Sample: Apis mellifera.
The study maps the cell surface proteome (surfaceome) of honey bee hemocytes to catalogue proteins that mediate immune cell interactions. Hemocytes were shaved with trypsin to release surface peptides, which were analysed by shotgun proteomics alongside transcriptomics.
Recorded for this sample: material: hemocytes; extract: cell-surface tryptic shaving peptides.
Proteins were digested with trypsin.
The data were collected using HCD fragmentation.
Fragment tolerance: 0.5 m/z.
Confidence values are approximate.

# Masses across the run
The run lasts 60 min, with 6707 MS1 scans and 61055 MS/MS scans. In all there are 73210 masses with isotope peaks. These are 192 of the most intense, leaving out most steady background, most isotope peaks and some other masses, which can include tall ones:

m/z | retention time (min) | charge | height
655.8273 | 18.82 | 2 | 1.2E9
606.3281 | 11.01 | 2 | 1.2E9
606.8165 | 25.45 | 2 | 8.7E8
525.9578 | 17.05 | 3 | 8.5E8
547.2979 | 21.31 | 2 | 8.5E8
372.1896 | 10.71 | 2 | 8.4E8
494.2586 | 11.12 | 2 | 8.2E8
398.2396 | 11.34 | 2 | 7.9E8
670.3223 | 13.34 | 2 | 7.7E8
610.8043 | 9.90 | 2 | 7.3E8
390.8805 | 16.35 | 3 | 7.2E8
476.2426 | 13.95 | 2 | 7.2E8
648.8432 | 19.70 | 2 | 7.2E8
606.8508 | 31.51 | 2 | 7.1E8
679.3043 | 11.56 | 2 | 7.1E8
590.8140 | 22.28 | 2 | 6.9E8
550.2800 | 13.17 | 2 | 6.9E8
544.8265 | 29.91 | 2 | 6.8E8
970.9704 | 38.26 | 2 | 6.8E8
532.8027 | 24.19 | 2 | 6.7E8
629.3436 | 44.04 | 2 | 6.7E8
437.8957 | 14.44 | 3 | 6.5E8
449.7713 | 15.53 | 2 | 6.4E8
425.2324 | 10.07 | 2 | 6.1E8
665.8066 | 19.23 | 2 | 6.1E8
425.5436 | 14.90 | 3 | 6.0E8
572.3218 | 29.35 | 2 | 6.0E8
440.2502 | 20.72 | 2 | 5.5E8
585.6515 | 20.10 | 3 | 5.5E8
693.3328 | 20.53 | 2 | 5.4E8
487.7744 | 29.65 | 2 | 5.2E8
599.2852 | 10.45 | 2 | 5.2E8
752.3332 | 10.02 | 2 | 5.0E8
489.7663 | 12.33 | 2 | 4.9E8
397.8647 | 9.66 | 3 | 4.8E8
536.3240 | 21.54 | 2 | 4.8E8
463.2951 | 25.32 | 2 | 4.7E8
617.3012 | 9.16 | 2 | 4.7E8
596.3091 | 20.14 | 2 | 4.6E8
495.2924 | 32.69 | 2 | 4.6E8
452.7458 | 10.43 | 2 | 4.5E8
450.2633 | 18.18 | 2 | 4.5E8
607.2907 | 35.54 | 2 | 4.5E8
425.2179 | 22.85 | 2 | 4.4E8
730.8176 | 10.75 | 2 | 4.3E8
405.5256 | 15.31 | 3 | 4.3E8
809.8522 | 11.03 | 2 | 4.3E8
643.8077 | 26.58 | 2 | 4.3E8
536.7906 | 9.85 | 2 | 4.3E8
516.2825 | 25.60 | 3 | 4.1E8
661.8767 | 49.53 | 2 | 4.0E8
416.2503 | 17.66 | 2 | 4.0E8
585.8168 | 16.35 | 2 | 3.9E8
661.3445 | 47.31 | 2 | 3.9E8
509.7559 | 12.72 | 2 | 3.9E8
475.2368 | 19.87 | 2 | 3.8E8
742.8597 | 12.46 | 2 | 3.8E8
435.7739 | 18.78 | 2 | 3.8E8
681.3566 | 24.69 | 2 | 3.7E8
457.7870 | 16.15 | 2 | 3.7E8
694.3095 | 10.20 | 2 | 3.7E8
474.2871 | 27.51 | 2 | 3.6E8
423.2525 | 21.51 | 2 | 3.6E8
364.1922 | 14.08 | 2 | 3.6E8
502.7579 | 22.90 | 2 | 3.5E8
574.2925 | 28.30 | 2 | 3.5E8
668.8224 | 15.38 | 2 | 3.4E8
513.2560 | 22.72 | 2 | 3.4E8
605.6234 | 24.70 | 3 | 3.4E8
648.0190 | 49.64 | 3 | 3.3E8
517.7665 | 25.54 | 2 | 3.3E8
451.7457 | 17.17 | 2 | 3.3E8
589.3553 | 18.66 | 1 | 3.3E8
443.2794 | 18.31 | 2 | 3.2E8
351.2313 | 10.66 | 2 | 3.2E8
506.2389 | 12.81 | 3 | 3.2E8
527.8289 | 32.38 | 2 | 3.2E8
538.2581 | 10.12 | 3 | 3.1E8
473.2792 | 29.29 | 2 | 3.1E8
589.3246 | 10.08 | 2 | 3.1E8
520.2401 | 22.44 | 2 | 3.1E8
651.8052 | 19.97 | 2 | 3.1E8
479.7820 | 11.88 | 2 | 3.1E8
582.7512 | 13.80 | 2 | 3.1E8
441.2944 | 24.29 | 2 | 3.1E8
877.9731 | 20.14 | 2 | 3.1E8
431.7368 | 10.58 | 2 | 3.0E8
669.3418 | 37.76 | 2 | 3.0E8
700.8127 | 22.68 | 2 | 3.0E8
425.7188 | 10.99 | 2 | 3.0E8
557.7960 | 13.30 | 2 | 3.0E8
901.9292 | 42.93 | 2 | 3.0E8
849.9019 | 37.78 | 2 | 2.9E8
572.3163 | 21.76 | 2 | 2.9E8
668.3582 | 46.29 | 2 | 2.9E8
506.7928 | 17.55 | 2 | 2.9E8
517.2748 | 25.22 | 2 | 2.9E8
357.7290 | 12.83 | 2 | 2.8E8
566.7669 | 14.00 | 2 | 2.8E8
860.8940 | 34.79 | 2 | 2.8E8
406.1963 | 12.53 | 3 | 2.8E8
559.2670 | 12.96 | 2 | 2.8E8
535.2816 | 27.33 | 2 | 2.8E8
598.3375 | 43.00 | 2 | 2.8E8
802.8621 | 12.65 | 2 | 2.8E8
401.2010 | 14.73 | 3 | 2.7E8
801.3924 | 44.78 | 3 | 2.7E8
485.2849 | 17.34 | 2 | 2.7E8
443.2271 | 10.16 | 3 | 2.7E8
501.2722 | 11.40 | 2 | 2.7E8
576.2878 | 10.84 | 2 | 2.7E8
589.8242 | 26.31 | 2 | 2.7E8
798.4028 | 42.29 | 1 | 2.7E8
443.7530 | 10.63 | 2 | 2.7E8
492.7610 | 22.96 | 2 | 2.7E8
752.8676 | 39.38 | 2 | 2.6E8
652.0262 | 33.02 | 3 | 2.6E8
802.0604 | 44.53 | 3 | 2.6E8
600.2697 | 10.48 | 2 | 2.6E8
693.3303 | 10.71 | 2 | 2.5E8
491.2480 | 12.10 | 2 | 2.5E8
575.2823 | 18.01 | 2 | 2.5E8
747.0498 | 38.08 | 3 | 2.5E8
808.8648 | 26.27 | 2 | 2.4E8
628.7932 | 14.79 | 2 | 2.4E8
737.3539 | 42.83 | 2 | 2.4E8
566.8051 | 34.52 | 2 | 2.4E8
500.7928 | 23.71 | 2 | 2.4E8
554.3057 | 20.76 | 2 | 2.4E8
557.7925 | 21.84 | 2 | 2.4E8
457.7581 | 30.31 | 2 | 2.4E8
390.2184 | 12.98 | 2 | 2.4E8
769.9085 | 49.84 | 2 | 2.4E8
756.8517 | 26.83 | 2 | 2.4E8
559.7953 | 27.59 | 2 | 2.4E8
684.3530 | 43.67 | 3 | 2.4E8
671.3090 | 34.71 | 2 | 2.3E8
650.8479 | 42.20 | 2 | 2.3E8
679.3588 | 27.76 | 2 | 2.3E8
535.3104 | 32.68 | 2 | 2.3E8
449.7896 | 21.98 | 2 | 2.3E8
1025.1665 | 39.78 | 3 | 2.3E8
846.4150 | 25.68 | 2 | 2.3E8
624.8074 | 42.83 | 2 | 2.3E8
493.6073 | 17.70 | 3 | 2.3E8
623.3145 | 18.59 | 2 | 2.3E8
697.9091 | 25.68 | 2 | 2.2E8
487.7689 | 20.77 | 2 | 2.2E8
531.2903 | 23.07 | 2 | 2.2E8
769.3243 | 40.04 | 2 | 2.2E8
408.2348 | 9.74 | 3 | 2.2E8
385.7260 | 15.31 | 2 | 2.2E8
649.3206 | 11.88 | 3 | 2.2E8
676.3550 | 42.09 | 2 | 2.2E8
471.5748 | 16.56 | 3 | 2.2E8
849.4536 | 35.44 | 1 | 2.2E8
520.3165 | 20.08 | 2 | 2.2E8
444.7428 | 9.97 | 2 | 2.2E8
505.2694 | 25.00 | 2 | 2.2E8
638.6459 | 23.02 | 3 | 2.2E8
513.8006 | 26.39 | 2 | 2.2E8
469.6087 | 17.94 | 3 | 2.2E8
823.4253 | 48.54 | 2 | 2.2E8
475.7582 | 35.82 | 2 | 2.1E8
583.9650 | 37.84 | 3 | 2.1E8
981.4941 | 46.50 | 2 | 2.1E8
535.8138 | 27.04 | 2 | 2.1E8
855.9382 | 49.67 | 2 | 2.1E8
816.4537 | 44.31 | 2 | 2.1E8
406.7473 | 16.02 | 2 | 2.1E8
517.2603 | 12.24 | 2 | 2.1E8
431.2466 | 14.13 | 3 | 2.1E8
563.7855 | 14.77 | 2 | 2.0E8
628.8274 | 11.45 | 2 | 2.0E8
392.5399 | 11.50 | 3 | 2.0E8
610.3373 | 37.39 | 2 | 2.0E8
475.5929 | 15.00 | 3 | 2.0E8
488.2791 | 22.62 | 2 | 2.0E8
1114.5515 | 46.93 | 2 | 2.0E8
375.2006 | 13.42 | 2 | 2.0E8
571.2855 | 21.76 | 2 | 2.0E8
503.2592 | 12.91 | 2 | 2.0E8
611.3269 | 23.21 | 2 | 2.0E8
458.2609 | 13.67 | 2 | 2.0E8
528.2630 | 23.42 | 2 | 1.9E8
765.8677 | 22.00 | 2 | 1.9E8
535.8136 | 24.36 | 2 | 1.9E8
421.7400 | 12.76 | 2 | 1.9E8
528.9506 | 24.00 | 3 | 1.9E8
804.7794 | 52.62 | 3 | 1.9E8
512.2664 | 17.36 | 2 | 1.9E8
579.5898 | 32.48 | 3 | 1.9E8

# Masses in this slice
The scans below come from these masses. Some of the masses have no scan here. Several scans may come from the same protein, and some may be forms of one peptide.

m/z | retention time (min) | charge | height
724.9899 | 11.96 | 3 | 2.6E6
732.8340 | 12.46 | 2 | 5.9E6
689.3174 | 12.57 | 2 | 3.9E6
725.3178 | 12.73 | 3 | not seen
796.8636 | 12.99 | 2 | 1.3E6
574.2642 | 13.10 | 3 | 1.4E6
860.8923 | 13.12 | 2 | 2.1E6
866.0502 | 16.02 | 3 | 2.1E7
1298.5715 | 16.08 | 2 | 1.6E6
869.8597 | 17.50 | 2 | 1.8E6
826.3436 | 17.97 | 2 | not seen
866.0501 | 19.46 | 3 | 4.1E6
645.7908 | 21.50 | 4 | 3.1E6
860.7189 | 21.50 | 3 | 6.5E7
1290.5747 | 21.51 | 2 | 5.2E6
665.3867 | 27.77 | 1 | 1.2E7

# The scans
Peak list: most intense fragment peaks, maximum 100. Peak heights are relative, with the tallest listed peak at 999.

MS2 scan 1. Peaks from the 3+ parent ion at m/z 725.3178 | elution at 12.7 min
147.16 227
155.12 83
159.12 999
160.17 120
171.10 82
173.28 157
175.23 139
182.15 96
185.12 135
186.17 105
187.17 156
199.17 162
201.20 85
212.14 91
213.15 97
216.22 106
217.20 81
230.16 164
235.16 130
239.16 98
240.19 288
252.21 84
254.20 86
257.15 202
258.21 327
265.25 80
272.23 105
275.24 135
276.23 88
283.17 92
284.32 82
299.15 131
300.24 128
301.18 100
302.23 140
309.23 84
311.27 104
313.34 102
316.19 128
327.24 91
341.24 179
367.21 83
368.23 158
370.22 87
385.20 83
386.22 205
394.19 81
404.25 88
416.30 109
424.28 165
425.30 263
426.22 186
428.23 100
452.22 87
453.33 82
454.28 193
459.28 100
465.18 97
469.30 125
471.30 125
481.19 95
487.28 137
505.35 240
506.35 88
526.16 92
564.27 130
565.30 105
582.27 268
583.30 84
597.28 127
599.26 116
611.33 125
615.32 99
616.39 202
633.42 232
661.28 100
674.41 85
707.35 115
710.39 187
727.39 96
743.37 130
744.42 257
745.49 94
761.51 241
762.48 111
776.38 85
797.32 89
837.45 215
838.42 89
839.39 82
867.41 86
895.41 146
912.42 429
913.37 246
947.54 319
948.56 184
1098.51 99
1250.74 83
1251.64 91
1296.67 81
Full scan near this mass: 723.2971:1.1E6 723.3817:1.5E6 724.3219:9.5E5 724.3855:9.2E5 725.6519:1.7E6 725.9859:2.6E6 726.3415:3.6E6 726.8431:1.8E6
What each peak is:
m/z 147.16: y1
m/z 159.12: imm. W
m/z 212.14: b2-H2O
m/z 213.15: b2-NH3
m/z 230.16: b2
m/z 258.21: y2-NH3
m/z 275.24: y2
m/z 299.15: b3-H2O
m/z 404.25: y3
m/z 454.28: b4
m/z 505.35: y4
m/z 506.35: y4 isotope
m/z 564.27: b5-H2O
m/z 582.27: b5
m/z 583.30: b5 isotope
m/z 616.39: y5-NH3
m/z 633.42: y5
m/z 707.35: b12++
m/z 710.39: b6
m/z 744.42: y6-NH3
m/z 745.49: y6-NH3 isotope
m/z 761.51: y6
m/z 762.48: y6 isotope
m/z 797.32: b7 or y13++
m/z 895.41: b8-NH3
m/z 912.42: b8
m/z 913.37: b8 isotope
m/z 947.54: y8
m/z 948.56: y8 isotope
m/z 1098.51: b9
Leading candidate: DNSHQQSDWESVQQTEQK (0.99)
Protein: Bee antiviral protein-1 (bap-1, A0A222LPT2)

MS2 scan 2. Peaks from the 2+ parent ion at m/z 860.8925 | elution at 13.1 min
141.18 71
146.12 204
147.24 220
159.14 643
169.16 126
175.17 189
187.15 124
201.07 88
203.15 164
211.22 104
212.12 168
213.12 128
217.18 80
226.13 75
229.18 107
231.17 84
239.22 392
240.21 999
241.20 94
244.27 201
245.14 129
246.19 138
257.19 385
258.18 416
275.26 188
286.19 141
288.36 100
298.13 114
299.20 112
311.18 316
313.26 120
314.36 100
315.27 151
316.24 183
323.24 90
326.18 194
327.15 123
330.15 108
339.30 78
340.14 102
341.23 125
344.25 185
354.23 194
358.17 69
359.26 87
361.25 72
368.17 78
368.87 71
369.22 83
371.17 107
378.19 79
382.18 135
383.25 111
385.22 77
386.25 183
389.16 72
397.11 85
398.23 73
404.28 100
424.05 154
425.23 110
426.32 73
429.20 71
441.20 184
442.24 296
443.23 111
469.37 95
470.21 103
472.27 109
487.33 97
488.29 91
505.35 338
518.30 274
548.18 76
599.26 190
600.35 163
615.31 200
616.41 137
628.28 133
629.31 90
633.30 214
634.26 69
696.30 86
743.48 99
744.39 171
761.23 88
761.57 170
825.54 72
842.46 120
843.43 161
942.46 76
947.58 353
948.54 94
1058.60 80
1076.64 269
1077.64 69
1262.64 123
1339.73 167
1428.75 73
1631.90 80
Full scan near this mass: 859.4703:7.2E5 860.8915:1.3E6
Against scan 1, the neutral mass is about 453.16 Da lighter. Shared peaks include scan 1's y1, y2, y3, y4, y5, y6 and y8. Moved by the same mass: that scan's b6 to 257.19 (b2 here).
What each peak is:
m/z 147.24: y1
m/z 159.14: imm. W
m/z 229.18: a2
m/z 239.22: b2-H2O
m/z 240.21: b2-NH3
m/z 257.19: b2
m/z 258.18: y2-NH3
m/z 275.26: y2
m/z 316.24: a3
m/z 326.18: b3-H2O
m/z 344.25: b3
m/z 386.25: y3-H2O
m/z 404.28: y3
m/z 441.20: b4-H2O
m/z 442.24: b4-NH3
m/z 443.23: b4-NH3 isotope
m/z 487.33: y4-H2O
m/z 505.35: y4
m/z 628.28: b5-NH3
m/z 633.30: y5
m/z 634.26: y5 isotope
m/z 743.48: y6-H2O
m/z 744.39: y6-NH3
m/z 761.57: y6
m/z 843.43: b7-H2O
m/z 942.46: b8-H2O
m/z 947.58: y8
m/z 948.54: y8 isotope
m/z 1058.60: y9-H2O
m/z 1076.64: y9
m/z 1077.64: y9 isotope
m/z 1262.64: y10
m/z 1428.75: b12-H2O
Leading candidate: QQSDWESVQQTEQK (0.99)
Protein: Bee antiviral protein-1 (bap-1, A0A222LPT2)

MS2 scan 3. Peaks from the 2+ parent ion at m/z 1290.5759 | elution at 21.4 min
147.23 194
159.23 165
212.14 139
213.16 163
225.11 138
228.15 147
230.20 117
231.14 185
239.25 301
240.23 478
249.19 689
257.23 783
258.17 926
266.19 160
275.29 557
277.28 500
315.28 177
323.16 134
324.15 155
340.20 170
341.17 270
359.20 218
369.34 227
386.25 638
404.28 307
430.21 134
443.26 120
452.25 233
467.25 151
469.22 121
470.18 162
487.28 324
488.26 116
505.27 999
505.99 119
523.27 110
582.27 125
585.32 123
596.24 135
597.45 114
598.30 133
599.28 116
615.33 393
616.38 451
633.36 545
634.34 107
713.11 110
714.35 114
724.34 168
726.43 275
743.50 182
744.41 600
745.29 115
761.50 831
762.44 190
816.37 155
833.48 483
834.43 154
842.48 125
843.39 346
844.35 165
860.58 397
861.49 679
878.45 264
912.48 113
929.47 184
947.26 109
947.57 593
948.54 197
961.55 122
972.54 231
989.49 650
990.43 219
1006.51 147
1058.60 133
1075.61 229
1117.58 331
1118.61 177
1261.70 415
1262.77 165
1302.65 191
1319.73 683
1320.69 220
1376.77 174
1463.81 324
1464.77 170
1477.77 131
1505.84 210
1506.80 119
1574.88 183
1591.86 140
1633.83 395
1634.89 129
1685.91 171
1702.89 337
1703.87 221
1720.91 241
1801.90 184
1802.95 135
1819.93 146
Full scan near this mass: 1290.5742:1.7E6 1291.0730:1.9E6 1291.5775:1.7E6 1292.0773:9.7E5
What each peak is:
m/z 147.23: y1
m/z 159.23: imm. W
m/z 249.19: a2
m/z 257.23: y2-H2O
m/z 275.29: y2
m/z 277.28: b2
m/z 404.28: y3
m/z 505.27: y4 or b4-H2O
m/z 523.27: b4
m/z 616.38: y5-NH3
m/z 633.36: y5
m/z 634.34: y5 isotope
m/z 724.34: b6
m/z 743.50: y6-H2O
m/z 761.50: y6
m/z 762.44: y6 isotope
m/z 833.48: a7
m/z 843.39: b7-H2O
m/z 860.58: y7
m/z 861.49: b7
m/z 947.57: y8
m/z 948.54: y8 isotope
m/z 961.55: a8
m/z 972.54: b8-NH3
m/z 989.49: b8
m/z 990.43: b8 isotope
m/z 1058.60: y9-NH3
m/z 1075.61: y9
m/z 1117.58: b9
m/z 1118.61: b9 isotope
m/z 1261.70: y10
m/z 1262.77: y10 isotope
m/z 1302.65: b11-NH3
m/z 1319.73: b11
m/z 1320.69: b11 isotope
m/z 1376.77: y11
m/z 1463.81: y12
m/z 1464.77: y12 isotope
m/z 1477.77: a12
m/z 1505.84: b12
m/z 1506.80: b12 isotope
m/z 1591.86: y13
m/z 1633.83: b13
m/z 1634.89: b13 isotope
m/z 1702.89: y14-NH3 or b14-H2O
m/z 1720.91: b14
m/z 1801.90: b15-H2O
m/z 1802.95: b15-H2O isotope
m/z 1819.93: b15
Leading candidate: YIMDNSHQQSDWQSVQQTEQK (0.99)
Protein: Bee antiviral protein-1 (bap-1, A0A222LPT2)

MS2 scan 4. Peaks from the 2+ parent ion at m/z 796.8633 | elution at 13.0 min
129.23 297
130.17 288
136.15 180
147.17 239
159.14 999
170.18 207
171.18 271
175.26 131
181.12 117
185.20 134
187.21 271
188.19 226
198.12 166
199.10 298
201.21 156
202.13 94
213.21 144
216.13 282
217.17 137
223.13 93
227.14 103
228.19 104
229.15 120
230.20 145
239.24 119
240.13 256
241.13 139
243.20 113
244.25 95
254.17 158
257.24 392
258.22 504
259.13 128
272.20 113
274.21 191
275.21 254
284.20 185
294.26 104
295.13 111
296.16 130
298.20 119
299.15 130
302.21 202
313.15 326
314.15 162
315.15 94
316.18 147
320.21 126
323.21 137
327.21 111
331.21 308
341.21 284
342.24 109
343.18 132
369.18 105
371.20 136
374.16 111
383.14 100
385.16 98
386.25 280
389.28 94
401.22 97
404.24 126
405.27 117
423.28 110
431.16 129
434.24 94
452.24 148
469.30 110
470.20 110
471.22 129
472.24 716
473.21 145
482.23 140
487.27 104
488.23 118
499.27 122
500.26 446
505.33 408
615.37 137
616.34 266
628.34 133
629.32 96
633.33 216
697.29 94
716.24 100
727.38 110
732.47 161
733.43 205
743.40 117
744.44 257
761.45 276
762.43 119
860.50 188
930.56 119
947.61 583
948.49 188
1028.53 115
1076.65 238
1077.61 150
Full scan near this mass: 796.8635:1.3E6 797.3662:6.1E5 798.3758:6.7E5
Relative to scan 2, this peptide measures about 128.06 Da lighter. The peaks in common include that scan's y1, y2, y3, y4, y5, y6, y8 and y9. Shifted by that mass: scan 2's b3 to 216.13 (b2 here).
What each peak is:
m/z 147.17: y1
m/z 159.14: imm. W
m/z 198.12: b2-H2O
m/z 199.10: b2-NH3
m/z 216.13: b2
m/z 257.24: y2-H2O
m/z 258.22: y2-NH3
m/z 275.21: y2
m/z 313.15: b3-H2O
m/z 331.21: b3
m/z 386.25: y3-H2O
m/z 404.24: y3
m/z 487.27: y4-H2O
m/z 499.27: b4-H2O
m/z 500.26: b4-NH3
m/z 505.33: y4
m/z 615.37: y5-H2O
m/z 616.34: y5-NH3
m/z 628.34: b5-H2O
m/z 633.33: y5
m/z 743.40: y6-H2O
m/z 744.44: y6-NH3
m/z 761.45: y6
m/z 762.43: y6 isotope
m/z 860.50: y7
m/z 930.56: y8-NH3
m/z 947.61: y8
m/z 948.49: y8 isotope
m/z 1076.65: y9
m/z 1077.61: y9 isotope
Leading candidate: QSDWESVQQTEQK (0.99)
Protein: Bee antiviral protein-1 (bap-1, A0A222LPT2)

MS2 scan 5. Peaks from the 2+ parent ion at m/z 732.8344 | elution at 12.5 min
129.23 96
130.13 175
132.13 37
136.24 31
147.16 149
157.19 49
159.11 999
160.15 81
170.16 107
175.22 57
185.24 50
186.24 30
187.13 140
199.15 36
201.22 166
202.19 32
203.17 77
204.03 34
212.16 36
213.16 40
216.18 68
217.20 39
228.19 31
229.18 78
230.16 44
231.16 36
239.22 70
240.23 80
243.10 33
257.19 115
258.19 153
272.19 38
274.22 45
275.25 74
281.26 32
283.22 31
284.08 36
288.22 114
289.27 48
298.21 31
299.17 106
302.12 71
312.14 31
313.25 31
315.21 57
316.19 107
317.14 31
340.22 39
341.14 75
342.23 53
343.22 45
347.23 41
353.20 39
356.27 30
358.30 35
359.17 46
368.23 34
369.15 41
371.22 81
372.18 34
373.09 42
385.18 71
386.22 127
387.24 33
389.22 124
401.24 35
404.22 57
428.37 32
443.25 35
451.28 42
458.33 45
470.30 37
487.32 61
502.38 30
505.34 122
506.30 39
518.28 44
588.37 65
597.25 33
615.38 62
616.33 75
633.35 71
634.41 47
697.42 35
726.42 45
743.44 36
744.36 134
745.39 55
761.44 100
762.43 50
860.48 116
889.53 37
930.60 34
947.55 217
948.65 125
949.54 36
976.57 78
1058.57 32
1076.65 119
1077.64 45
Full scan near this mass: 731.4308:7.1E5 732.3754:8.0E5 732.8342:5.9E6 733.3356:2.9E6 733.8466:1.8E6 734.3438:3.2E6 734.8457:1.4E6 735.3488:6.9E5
Compared with scan 4, the neutral mass is about 128.06 Da lighter. The peaks in common include that scan's y2, y3, y4, y5, y6, y7, y8 and y9. Shifted by that mass: that scan's b3 to 203.17 (b2 here).
What each peak is:
m/z 129.23: y1-H2O
m/z 130.13: y1-NH3
m/z 147.16: y1
m/z 159.11: imm. W
m/z 175.22: a2
m/z 203.17: b2
m/z 257.19: y2-H2O
m/z 258.19: y2-NH3
m/z 275.25: y2
m/z 371.22: b3-H2O
m/z 386.22: y3-H2O
m/z 389.22: b3
m/z 404.22: y3
m/z 487.32: y4-H2O
m/z 505.34: y4
m/z 506.30: y4 isotope
m/z 518.28: b4
m/z 615.38: y5-H2O
m/z 616.33: y5-NH3
m/z 633.35: y5
m/z 743.44: y6-H2O
m/z 744.36: y6-NH3
m/z 745.39: y6-NH3 isotope
m/z 761.44: y6
m/z 762.43: y6 isotope
m/z 860.48: y7
m/z 947.55: y8
m/z 948.65: y8 isotope
m/z 1058.57: y9-H2O
m/z 1076.65: y9
m/z 1077.64: y9 isotope
Leading candidate: SDWESVQQTEQK (0.99)
Protein: Bee antiviral protein-1 (bap-1, A0A222LPT2)

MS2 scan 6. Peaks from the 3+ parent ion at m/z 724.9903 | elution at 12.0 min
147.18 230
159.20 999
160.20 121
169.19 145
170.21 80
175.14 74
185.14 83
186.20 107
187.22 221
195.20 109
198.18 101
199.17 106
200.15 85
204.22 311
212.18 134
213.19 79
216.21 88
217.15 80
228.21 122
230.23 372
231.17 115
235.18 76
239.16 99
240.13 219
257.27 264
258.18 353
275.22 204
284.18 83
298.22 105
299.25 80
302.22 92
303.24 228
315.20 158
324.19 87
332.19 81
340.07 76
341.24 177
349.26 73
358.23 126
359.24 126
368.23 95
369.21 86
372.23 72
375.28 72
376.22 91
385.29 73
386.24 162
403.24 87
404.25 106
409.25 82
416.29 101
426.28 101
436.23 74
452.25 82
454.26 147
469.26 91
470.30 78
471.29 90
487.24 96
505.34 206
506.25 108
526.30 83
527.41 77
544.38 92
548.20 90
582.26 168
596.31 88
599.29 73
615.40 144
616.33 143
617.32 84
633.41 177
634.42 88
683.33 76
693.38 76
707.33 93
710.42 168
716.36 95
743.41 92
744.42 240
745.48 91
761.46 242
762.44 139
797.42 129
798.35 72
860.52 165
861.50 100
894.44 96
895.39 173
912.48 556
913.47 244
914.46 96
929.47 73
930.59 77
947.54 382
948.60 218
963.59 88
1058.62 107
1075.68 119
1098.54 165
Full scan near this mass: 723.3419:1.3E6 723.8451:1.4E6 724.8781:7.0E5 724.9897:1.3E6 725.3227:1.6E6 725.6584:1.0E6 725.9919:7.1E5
Against scan 3, this peptide measures about 407.19 Da lighter. Recurring here: scan 3's y1, y2, y3, y5, y6, y7, y8 and y9. Moved by the same mass: scan 3's b7 to 454.26 (b4 here), b8 to 582.26 (b5 here), b9 to 710.42 (b6 here), b11 to 912.48 (b8 here), b12 to 1098.54 (b9 here).
What each peak is:
m/z 147.18: y1
m/z 159.20: imm. W
m/z 212.18: b2-H2O
m/z 230.23: b2
m/z 257.27: y2-H2O
m/z 258.18: y2-NH3
m/z 275.22: y2
m/z 386.24: y3-H2O
m/z 404.25: y3
m/z 426.28: a4
m/z 436.23: b4-H2O
m/z 454.26: b4
m/z 505.34: y4
m/z 582.26: b5
m/z 615.40: y5-H2O
m/z 633.41: y5
m/z 634.42: y5 isotope
m/z 693.38: b6-NH3
m/z 710.42: b6
m/z 743.41: y6-H2O
m/z 744.42: y6-NH3
m/z 745.48: y6-NH3 isotope
m/z 761.46: y6
m/z 762.44: y6 isotope
m/z 797.42: b7
m/z 798.35: b7 isotope
m/z 860.52: y7
m/z 861.50: y7 isotope
m/z 894.44: b8-H2O
m/z 895.39: b8-NH3
m/z 912.48: b8
m/z 913.47: b8 isotope
m/z 930.59: y8-NH3
m/z 947.54: y8
m/z 948.60: y8 isotope
m/z 1075.68: y9
m/z 1098.54: b9
Leading candidate: DNSHQQSDWQSVQQTEQK (0.99)
Protein: Bee antiviral protein-1 (bap-1, A0A222LPT2)

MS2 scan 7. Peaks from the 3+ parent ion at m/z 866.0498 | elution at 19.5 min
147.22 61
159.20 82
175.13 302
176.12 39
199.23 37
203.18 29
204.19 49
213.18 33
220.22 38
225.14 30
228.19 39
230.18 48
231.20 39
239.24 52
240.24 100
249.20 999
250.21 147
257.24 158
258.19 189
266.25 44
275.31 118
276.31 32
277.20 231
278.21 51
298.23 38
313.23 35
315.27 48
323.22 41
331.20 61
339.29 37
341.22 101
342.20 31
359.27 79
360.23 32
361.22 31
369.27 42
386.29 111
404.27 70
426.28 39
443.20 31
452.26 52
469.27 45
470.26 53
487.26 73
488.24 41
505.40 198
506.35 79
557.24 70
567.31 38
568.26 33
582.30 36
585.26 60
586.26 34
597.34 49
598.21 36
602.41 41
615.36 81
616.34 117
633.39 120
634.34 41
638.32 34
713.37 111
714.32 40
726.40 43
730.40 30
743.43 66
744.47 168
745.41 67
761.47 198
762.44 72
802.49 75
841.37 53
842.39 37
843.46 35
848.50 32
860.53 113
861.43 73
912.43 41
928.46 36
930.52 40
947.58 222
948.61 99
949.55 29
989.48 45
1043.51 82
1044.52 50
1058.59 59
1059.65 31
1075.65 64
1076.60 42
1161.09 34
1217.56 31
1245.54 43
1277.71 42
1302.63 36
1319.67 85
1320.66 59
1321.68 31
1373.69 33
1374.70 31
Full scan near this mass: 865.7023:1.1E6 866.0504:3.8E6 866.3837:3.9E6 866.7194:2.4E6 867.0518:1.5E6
Compared with scan 3, this peptide measures about 15.99 Da heavier. Shared peaks include that scan's y1, y2, y3, y5, y6, y7, y8 and y9. Moved by the same mass: that scan's y10 to 1277.71.
What each peak is:
m/z 147.22: y1
m/z 249.20: a2
m/z 257.24: y2-H2O
m/z 258.19: y2-NH3
m/z 275.31: y2
m/z 277.20: b2
m/z 386.29: y3-H2O
m/z 404.27: y3
m/z 505.40: y4
m/z 506.35: y4 isotope
m/z 615.36: y5-H2O
m/z 616.34: y5-NH3
m/z 633.39: y5
m/z 634.34: y5 isotope
m/z 743.43: y6-H2O
m/z 744.47: y6-NH3
m/z 745.41: y6-NH3 isotope
m/z 761.47: y6
m/z 762.44: y6 isotope
m/z 860.53: y7
m/z 930.52: y8-NH3
m/z 947.58: y8
m/z 948.61: y8 isotope
m/z 989.48: b8
m/z 1058.59: y9-NH3
m/z 1059.65: y9-NH3 isotope
m/z 1075.65: y9
m/z 1076.60: y9 isotope
m/z 1277.71: y10
m/z 1319.67: b11
m/z 1320.66: b11 isotope
Leading candidate: YIMDNSHQQSDW[+15.9949]QSVQQTEQK (0.75); else YIM[+15.9949]DNSHQQSDWQSVQQTEQK (0.20)
The doubt is over which residue is modified.
Protein: Bee antiviral protein-1 (bap-1, A0A222LPT2)

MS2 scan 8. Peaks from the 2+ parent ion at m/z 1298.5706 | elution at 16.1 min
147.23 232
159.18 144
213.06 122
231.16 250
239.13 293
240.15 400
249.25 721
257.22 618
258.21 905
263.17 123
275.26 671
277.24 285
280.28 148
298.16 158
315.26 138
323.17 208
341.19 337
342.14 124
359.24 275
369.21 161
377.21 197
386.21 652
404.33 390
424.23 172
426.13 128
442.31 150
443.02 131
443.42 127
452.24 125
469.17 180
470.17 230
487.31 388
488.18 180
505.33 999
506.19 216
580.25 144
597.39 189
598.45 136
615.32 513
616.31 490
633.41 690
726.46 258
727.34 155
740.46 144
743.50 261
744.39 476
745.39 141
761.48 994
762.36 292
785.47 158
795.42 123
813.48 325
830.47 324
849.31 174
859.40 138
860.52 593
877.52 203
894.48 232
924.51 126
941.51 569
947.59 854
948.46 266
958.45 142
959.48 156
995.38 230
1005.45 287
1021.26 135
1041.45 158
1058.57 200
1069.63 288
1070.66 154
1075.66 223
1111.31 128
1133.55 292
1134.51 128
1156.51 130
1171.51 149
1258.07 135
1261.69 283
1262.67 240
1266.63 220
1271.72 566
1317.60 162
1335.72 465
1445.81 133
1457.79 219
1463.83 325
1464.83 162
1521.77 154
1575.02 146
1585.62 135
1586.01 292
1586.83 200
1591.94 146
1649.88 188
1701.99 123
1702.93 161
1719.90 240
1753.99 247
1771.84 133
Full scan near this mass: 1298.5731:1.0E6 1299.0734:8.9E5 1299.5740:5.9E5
Against scan 3, the neutral mass is about 15.99 Da heavier. Shared peaks include scan 3's y5, y6, y7, y8, y9, y10, y12 and y13. Moved by the same mass: scan 3's b6 to 740.46, b7 to 877.52, b8 to 1005.45, b9 to 1133.55, b11 to 1335.72.
What each peak is:
m/z 147.23: y1
m/z 159.18: imm. W
m/z 249.25: a2
m/z 257.22: y2-H2O
m/z 258.21: y2-NH3
m/z 275.26: y2
m/z 277.24: b2
m/z 404.33: y3
m/z 424.23: b3
m/z 487.31: y4-H2O
m/z 505.33: y4
m/z 506.19: y4 isotope
m/z 633.41: y5
m/z 740.46: b6
m/z 743.50: y6-H2O
m/z 761.48: y6
m/z 762.36: y6 isotope
m/z 859.40: b7-H2O
m/z 860.52: y7
m/z 877.52: b7
m/z 947.59: y8
m/z 948.46: y8 isotope
m/z 1005.45: b8
m/z 1058.57: y9-NH3
m/z 1075.66: y9
m/z 1133.55: b9
m/z 1134.51: b9 isotope
m/z 1261.69: y10
m/z 1262.67: y10 isotope
m/z 1317.60: b11-H2O
m/z 1335.72: b11
m/z 1463.83: y12
m/z 1464.83: y12 isotope
m/z 1521.77: b12
m/z 1591.94: y13
m/z 1649.88: b13
m/z 1719.90: y14
Leading candidate: YIM[+15.9949]DNSHQQSDWQSVQQTEQK (0.99)
Protein: Bee antiviral protein-1 (bap-1, A0A222LPT2)

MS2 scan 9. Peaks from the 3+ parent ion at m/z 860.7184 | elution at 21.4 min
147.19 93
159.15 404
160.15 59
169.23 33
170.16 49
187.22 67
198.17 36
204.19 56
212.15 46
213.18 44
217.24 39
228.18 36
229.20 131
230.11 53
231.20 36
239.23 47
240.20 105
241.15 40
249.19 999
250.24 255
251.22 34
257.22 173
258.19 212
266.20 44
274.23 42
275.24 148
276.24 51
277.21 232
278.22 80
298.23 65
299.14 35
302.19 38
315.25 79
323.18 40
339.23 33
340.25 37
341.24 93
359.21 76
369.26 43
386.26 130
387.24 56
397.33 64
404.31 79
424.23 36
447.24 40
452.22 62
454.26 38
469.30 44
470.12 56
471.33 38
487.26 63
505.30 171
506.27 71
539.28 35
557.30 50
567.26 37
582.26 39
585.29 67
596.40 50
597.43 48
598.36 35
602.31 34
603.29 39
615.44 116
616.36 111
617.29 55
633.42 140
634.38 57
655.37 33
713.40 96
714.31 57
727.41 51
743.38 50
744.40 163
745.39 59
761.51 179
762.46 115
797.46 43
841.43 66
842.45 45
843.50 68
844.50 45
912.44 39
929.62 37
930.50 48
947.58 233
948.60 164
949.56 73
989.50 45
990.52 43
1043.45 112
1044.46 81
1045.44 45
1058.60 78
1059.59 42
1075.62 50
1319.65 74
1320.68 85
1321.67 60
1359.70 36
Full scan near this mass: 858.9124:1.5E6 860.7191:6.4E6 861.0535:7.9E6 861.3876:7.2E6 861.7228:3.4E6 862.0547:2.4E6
The same neutral mass as scan 3, at another charge and at about the same time. Recurring here: that scan's b11, y1, y2, y3, y5, y6, y8 and y9.
What each peak is:
m/z 147.19: y1
m/z 159.15: imm. W
m/z 249.19: a2
m/z 257.22: y2-H2O
m/z 258.19: y2-NH3
m/z 275.24: y2
m/z 277.21: b2
m/z 386.26: y3-H2O
m/z 404.31: y3
m/z 505.30: y4
m/z 506.27: y4 isotope
m/z 615.44: y5-H2O
m/z 633.42: y5
m/z 634.38: y5 isotope
m/z 744.40: y6-NH3 or b12-H2O++
m/z 761.51: y6
m/z 762.46: y6 isotope
m/z 930.50: y8-NH3
m/z 947.58: y8
m/z 948.60: y8 isotope
m/z 989.50: b8
m/z 1058.60: y9-NH3
m/z 1059.59: y9-NH3 isotope
m/z 1075.62: y9
m/z 1319.65: b11
Leading candidate: YIMDNSHQQSDWQSVQQTEQK (0.99)
Protein: Bee antiviral protein-1 (bap-1, A0A222LPT2)

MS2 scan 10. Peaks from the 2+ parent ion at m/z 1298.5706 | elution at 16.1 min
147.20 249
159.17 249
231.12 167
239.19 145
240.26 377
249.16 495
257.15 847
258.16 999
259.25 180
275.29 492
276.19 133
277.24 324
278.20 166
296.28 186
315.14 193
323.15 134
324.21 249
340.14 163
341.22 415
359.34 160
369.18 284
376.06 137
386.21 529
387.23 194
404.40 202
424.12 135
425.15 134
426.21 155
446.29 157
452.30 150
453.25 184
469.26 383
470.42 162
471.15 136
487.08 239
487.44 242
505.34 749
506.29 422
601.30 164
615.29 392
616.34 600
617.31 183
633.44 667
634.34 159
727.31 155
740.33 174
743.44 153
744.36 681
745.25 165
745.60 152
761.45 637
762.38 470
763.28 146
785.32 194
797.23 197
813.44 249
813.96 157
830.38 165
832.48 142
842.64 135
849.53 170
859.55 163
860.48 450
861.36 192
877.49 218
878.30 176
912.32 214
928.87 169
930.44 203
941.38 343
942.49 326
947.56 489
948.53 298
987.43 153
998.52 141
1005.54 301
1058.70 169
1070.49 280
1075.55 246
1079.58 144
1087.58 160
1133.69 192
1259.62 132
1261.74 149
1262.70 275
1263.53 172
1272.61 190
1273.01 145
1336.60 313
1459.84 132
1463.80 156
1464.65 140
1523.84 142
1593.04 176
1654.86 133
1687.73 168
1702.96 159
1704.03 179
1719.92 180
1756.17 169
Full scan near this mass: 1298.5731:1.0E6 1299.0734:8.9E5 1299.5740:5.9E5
The same precursor as scan 8 and at about the same time. Shared peaks include scan 8's y5, y6, y7, y8, y9, y10, y12 and y14.
What each peak is:
m/z 147.20: y1
m/z 159.17: imm. W
m/z 249.16: a2
m/z 257.15: y2-H2O
m/z 275.29: y2
m/z 277.24: b2
m/z 404.40: y3
m/z 424.12: b3
m/z 505.34: y4
m/z 616.34: y5-NH3
m/z 617.31: y5-NH3 isotope
m/z 633.44: y5
m/z 634.34: y5 isotope
m/z 740.33: b6
m/z 743.44: y6-H2O
m/z 761.45: y6
m/z 849.53: a7
m/z 860.48: y7
m/z 861.36: y7 isotope
m/z 877.49: b7
m/z 947.56: y8
m/z 948.53: y8 isotope
m/z 987.43: b8-H2O
m/z 1005.54: b8
m/z 1075.55: y9
m/z 1261.74: y10
m/z 1463.80: y12
m/z 1464.65: y12 isotope
m/z 1719.92: y14
Leading candidate: YIM[+15.9949]DNSHQQSDWQSVQQTEQK (0.99)
Protein: Bee antiviral protein-1 (bap-1, A0A222LPT2)

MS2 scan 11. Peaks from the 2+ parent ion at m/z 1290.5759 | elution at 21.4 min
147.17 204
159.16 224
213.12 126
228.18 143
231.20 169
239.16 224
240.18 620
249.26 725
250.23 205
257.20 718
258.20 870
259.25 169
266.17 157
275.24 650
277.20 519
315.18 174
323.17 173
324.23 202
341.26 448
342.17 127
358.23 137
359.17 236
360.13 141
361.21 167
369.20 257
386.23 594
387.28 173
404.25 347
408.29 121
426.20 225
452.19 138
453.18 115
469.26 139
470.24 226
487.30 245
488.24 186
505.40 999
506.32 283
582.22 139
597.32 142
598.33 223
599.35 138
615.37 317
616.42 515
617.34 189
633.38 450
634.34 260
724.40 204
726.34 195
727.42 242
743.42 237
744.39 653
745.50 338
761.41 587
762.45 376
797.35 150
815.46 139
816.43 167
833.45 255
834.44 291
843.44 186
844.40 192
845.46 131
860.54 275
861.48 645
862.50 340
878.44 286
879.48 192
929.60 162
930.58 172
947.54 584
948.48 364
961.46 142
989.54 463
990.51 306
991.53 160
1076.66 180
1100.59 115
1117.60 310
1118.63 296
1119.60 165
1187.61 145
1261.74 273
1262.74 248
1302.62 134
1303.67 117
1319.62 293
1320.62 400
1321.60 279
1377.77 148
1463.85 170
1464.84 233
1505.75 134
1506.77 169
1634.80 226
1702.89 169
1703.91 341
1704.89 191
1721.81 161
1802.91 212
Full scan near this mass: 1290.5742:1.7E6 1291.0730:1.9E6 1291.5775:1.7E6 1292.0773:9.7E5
Same precursor as scan 3 and at about the same time. Recurring here: scan 3's y2, y3, y5, y6, y7, y8, y10 and y12.
What each peak is:
m/z 147.17: y1
m/z 159.16: imm. W
m/z 249.26: a2
m/z 257.20: y2-H2O
m/z 258.20: y2-NH3
m/z 275.24: y2
m/z 277.20: b2
m/z 386.23: y3-H2O
m/z 404.25: y3
m/z 408.29: b3
m/z 487.30: y4-H2O
m/z 505.40: y4
m/z 506.32: y4 isotope
m/z 615.37: y5-H2O
m/z 633.38: y5
m/z 724.40: b6
m/z 743.42: y6-H2O
m/z 744.39: y6-NH3 or b12-H2O++
m/z 761.41: y6
m/z 762.45: y6 isotope
m/z 833.45: a7
m/z 843.44: b7-H2O or y7-NH3
m/z 844.40: b7-NH3
m/z 845.46: b7-NH3 isotope
m/z 860.54: y7
m/z 861.48: b7
m/z 862.50: b7 isotope
m/z 947.54: y8
m/z 948.48: y8 isotope
m/z 961.46: a8
m/z 989.54: b8
m/z 990.51: b8 isotope
m/z 1100.59: b9-NH3
m/z 1117.60: b9
m/z 1187.61: b10-NH3
m/z 1261.74: y10
m/z 1262.74: y10 isotope
m/z 1302.62: b11-NH3
m/z 1303.67: b11-NH3 isotope
m/z 1319.62: b11
m/z 1463.85: y12
m/z 1505.75: b12
Leading candidate: YIMDNSHQQSDWQSVQQTEQK (0.99)
Protein: Bee antiviral protein-1 (bap-1, A0A222LPT2)

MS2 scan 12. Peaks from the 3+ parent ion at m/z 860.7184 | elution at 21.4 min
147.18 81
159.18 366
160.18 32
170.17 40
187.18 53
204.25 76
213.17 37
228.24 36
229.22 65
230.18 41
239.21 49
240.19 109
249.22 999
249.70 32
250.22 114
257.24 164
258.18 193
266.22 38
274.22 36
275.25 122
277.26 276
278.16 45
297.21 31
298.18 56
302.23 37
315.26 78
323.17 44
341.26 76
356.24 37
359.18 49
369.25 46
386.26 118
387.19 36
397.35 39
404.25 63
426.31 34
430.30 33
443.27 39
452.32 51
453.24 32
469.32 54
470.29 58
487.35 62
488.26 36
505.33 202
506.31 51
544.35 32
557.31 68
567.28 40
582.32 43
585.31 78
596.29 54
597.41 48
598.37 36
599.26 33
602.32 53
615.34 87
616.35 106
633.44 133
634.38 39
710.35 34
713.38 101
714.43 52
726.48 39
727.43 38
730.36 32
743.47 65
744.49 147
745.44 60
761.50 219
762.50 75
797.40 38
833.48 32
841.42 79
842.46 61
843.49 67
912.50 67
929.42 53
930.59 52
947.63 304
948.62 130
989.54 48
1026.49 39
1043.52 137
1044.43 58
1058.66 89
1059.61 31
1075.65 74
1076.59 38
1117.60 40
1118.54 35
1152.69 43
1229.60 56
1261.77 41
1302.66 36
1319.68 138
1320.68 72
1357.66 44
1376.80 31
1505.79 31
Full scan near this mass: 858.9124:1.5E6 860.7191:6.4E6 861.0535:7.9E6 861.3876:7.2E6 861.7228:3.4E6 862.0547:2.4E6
The same precursor as scan 9 and at about the same time. Recurring here: scan 9's y1, y2, y3, y4, y5, y6, y8 and y9.
What each peak is:
m/z 147.18: y1
m/z 159.18: imm. W
m/z 249.22: a2
m/z 257.24: y2-H2O
m/z 258.18: y2-NH3
m/z 275.25: y2
m/z 277.26: b2
m/z 386.26: y3-H2O
m/z 387.19: y3-H2O isotope
m/z 404.25: y3
m/z 487.35: y4-H2O
m/z 505.33: y4
m/z 506.31: y4 isotope
m/z 615.34: y5-H2O
m/z 616.35: y5-NH3
m/z 633.44: y5
m/z 634.38: y5 isotope
m/z 743.47: y6-H2O
m/z 744.49: y6-NH3 or b12-H2O++
m/z 761.50: y6
m/z 762.50: y6 isotope
m/z 947.63: y8
m/z 948.62: y8 isotope
m/z 989.54: b8
m/z 1058.66: y9-NH3
m/z 1059.61: y9-NH3 isotope
m/z 1075.65: y9
m/z 1076.59: y9 isotope
m/z 1117.60: b9
m/z 1118.54: b9 isotope
m/z 1152.69: y19++
m/z 1261.77: y10
m/z 1319.68: b11
m/z 1320.68: b11 isotope
m/z 1376.80: y11
m/z 1505.79: b12
Leading candidate: YIMDNSHQQSDWQSVQQTEQK (0.99)
Protein: Bee antiviral protein-1 (bap-1, A0A222LPT2)

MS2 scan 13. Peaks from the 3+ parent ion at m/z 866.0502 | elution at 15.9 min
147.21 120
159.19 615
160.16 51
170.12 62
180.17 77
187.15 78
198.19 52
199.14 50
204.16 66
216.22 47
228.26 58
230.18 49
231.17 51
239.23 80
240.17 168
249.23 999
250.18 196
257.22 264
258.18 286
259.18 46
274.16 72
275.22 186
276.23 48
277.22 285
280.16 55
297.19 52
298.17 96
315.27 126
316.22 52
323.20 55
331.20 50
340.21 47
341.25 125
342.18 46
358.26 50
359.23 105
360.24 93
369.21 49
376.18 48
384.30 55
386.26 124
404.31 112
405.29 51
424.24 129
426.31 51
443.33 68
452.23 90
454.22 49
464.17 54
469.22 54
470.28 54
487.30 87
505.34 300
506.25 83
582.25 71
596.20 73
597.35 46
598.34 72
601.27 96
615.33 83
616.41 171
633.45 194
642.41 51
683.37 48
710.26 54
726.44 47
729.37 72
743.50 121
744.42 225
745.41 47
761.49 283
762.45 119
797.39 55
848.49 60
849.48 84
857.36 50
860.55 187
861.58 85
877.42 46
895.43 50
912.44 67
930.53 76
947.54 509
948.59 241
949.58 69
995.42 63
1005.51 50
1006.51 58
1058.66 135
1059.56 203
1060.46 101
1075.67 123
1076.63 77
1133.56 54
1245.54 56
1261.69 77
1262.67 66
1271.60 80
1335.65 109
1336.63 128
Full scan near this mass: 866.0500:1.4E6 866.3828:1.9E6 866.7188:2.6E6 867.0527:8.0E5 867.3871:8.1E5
The same neutral mass as scan 8, at another charge and at about the same time. The peaks in common include scan 8's y3, y4, y5, y6, y7, y8, y9 and y10.
What each peak is:
m/z 147.21: y1
m/z 159.19: imm. W
m/z 249.23: a2
m/z 257.22: y2-H2O
m/z 258.18: y2-NH3
m/z 275.22: y2
m/z 277.22: b2
m/z 386.26: y3-H2O
m/z 404.31: y3
m/z 424.24: b3
m/z 487.30: y4-H2O
m/z 505.34: y4
m/z 506.25: y4 isotope
m/z 615.33: y5-H2O
m/z 616.41: y5-NH3
m/z 633.45: y5
m/z 743.50: y6-H2O
m/z 744.42: y6-NH3
m/z 745.41: y6-NH3 isotope
m/z 761.49: y6
m/z 762.45: y6 isotope
m/z 860.55: y7
m/z 861.58: y7 isotope
m/z 877.42: b7
m/z 930.53: y8-NH3
m/z 947.54: y8
m/z 948.59: y8 isotope
m/z 1005.51: b8
m/z 1058.66: y9-NH3
m/z 1075.67: y9
m/z 1076.63: y9 isotope
m/z 1133.56: b9
m/z 1261.69: y10
m/z 1262.67: y10 isotope
m/z 1335.65: b11
Leading candidate: YIM[+15.9949]DNSHQQSDWQSVQQTEQK (0.99)
Protein: Bee antiviral protein-1 (bap-1, A0A222LPT2)

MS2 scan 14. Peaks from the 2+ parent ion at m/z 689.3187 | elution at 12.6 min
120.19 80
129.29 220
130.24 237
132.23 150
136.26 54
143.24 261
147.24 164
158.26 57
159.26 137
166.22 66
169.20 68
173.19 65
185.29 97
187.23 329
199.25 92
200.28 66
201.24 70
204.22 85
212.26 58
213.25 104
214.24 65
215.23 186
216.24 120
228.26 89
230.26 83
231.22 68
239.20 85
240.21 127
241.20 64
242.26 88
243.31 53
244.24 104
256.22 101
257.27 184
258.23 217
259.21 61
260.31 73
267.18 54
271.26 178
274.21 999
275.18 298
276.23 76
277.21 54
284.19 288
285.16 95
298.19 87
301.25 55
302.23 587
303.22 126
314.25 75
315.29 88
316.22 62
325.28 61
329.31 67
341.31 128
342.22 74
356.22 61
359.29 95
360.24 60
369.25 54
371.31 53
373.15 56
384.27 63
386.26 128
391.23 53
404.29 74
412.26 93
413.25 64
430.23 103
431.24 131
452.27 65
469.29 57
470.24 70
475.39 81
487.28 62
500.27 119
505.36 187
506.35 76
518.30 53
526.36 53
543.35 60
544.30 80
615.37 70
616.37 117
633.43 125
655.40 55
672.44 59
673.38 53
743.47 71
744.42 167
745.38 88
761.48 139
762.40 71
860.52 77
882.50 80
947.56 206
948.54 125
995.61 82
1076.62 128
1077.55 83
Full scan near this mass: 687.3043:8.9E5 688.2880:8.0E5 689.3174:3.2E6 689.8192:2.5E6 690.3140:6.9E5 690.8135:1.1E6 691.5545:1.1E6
Against scan 5, the neutral mass is about 87.03 Da lighter. Recurring here: that scan's y1, y3, y4, y5, y6, y7, y8 and y9. Shifted by that mass: that scan's b3 to 302.23 (b2 here), b4 to 431.24 (b3 here).
What each peak is:
m/z 147.24: y1
m/z 159.26: imm. W
m/z 257.27: y2-H2O
m/z 258.23: y2-NH3
m/z 274.21: a2
m/z 284.19: b2-H2O
m/z 302.23: b2
m/z 386.26: y3-H2O
m/z 404.29: y3
m/z 431.24: b3
m/z 487.28: y4-H2O
m/z 500.27: b4-H2O
m/z 505.36: y4
m/z 506.35: y4 isotope
m/z 518.30: b4
m/z 615.37: y5-H2O
m/z 616.37: y5-NH3
m/z 633.43: y5
m/z 743.47: y6-H2O
m/z 744.42: y6-NH3
m/z 761.48: y6
m/z 762.40: y6 isotope
m/z 860.52: y7
m/z 947.56: y8
m/z 948.54: y8 isotope
m/z 1076.62: y9
m/z 1077.55: y9 isotope
Leading candidate: DWESVQQTEQK (0.99)
Protein: Bee antiviral protein-1 (bap-1, A0A222LPT2)

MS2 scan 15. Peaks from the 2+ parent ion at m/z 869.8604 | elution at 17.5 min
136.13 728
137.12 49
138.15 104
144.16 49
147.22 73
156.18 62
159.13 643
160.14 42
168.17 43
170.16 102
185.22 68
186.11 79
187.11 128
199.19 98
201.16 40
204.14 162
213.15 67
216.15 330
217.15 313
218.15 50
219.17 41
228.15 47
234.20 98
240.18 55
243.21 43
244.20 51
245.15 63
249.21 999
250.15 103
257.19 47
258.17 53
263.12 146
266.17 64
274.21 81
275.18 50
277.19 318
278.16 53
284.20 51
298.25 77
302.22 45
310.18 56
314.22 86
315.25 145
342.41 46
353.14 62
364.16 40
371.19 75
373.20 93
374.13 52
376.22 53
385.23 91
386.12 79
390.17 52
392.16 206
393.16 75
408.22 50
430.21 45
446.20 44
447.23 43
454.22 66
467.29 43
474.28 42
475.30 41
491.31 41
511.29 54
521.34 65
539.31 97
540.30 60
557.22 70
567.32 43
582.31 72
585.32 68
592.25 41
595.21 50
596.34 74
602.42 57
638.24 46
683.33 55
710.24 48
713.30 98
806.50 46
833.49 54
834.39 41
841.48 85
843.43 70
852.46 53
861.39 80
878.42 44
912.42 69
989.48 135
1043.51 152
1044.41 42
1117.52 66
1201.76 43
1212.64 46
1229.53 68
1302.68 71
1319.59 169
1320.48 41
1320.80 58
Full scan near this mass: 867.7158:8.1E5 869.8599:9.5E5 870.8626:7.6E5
Compared with scan 9, the neutral mass is about 841.43 Da lighter. Recurring here: scan 9's b2, b8 and b11. Shifted by that mass: scan 9's y9 to 234.20 (y2 here).
What each peak is:
m/z 159.13: imm. W
m/z 216.15: y2-H2O
m/z 234.20: y2
m/z 249.21: a2
m/z 277.19: b2
m/z 390.17: b3-H2O
m/z 408.22: b3
m/z 843.43: b7-H2O
m/z 878.42: y7
m/z 989.48: b8
m/z 1117.52: b9
m/z 1319.59: b11
m/z 1320.48: b11 isotope
Leading candidate: YIMDNSHQQSDWQS (0.99)
Protein: Bee antiviral protein-1 (bap-1, A0A222LPT2)

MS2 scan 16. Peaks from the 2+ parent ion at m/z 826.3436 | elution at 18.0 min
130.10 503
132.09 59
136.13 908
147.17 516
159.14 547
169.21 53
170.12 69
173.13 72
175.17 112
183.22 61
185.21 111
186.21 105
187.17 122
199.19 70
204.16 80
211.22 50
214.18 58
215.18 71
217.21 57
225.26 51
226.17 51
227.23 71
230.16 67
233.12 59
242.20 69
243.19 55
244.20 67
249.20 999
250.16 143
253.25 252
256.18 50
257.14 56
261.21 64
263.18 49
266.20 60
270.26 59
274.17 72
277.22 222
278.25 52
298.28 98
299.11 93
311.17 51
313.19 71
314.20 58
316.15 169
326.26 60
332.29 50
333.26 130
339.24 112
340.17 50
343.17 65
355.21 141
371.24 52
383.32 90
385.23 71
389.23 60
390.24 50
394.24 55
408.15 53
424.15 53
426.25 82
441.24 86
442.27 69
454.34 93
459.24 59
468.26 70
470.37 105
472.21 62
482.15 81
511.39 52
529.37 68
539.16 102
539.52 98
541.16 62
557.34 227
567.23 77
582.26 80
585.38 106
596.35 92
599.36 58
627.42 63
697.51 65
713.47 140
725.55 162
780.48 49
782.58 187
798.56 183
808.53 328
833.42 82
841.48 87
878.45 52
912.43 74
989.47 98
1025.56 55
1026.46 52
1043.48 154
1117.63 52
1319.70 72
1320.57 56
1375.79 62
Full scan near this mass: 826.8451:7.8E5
Compared with scan 15, this peptide measures about 87.03 Da lighter. Shared peaks include that scan's b2, b3, b8, b9 and b11. Shifted by that mass: scan 15's y2 to 147.17 (y1 here).
What each peak is:
m/z 130.10: y1-NH3
m/z 147.17: y1
m/z 159.14: imm. W
m/z 249.20: a2
m/z 277.22: b2
m/z 316.15: y2-NH3
m/z 333.26: y2
m/z 408.15: b3
m/z 833.42: a7
m/z 989.47: b8
m/z 1117.63: b9
m/z 1319.70: b11
m/z 1320.57: b11 isotope
Leading candidate: YIMDNSHQQSDWQ (0.98)
Protein: Bee antiviral protein-1 (bap-1, A0A222LPT2)

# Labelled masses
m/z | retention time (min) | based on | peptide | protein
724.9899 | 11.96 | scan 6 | DNSHQQSDWQSVQQTEQK | bap-1
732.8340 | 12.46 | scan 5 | SDWESVQQTEQK | bap-1
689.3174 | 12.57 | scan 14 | DWESVQQTEQK | bap-1
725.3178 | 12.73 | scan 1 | DNSHQQSDWESVQQTEQK | bap-1
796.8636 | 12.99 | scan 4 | QSDWESVQQTEQK | bap-1
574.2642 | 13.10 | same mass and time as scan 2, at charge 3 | QQSDWESVQQTEQK | bap-1
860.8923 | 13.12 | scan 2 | QQSDWESVQQTEQK | bap-1
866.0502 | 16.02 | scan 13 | YIM[+15.9949]DNSHQQSDWQSVQQTEQK | bap-1
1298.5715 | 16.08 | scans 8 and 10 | YIM[+15.9949]DNSHQQSDWQSVQQTEQK | bap-1
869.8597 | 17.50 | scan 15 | YIMDNSHQQSDWQS | bap-1
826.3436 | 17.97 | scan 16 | YIMDNSHQQSDWQ | bap-1
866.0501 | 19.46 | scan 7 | YIMDNSHQQSDW[+15.9949]QSVQQTEQK (site uncertain) | bap-1
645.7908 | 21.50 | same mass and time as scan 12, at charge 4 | YIMDNSHQQSDWQSVQQTEQK | bap-1
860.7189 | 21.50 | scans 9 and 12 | YIMDNSHQQSDWQSVQQTEQK | bap-1
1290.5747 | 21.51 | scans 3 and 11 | YIMDNSHQQSDWQSVQQTEQK | bap-1
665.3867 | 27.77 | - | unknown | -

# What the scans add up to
- Scans 1, 2, 3, 4, 5, 6, 7, 8, 9, 10, 11, 12, 13, 14, 15 and 16: 9 peptides of Bee antiviral protein-1 (bap-1, A0A222LPT2). These scans cover residues 1265-1282 and 1306-1326 of its 1511 residues.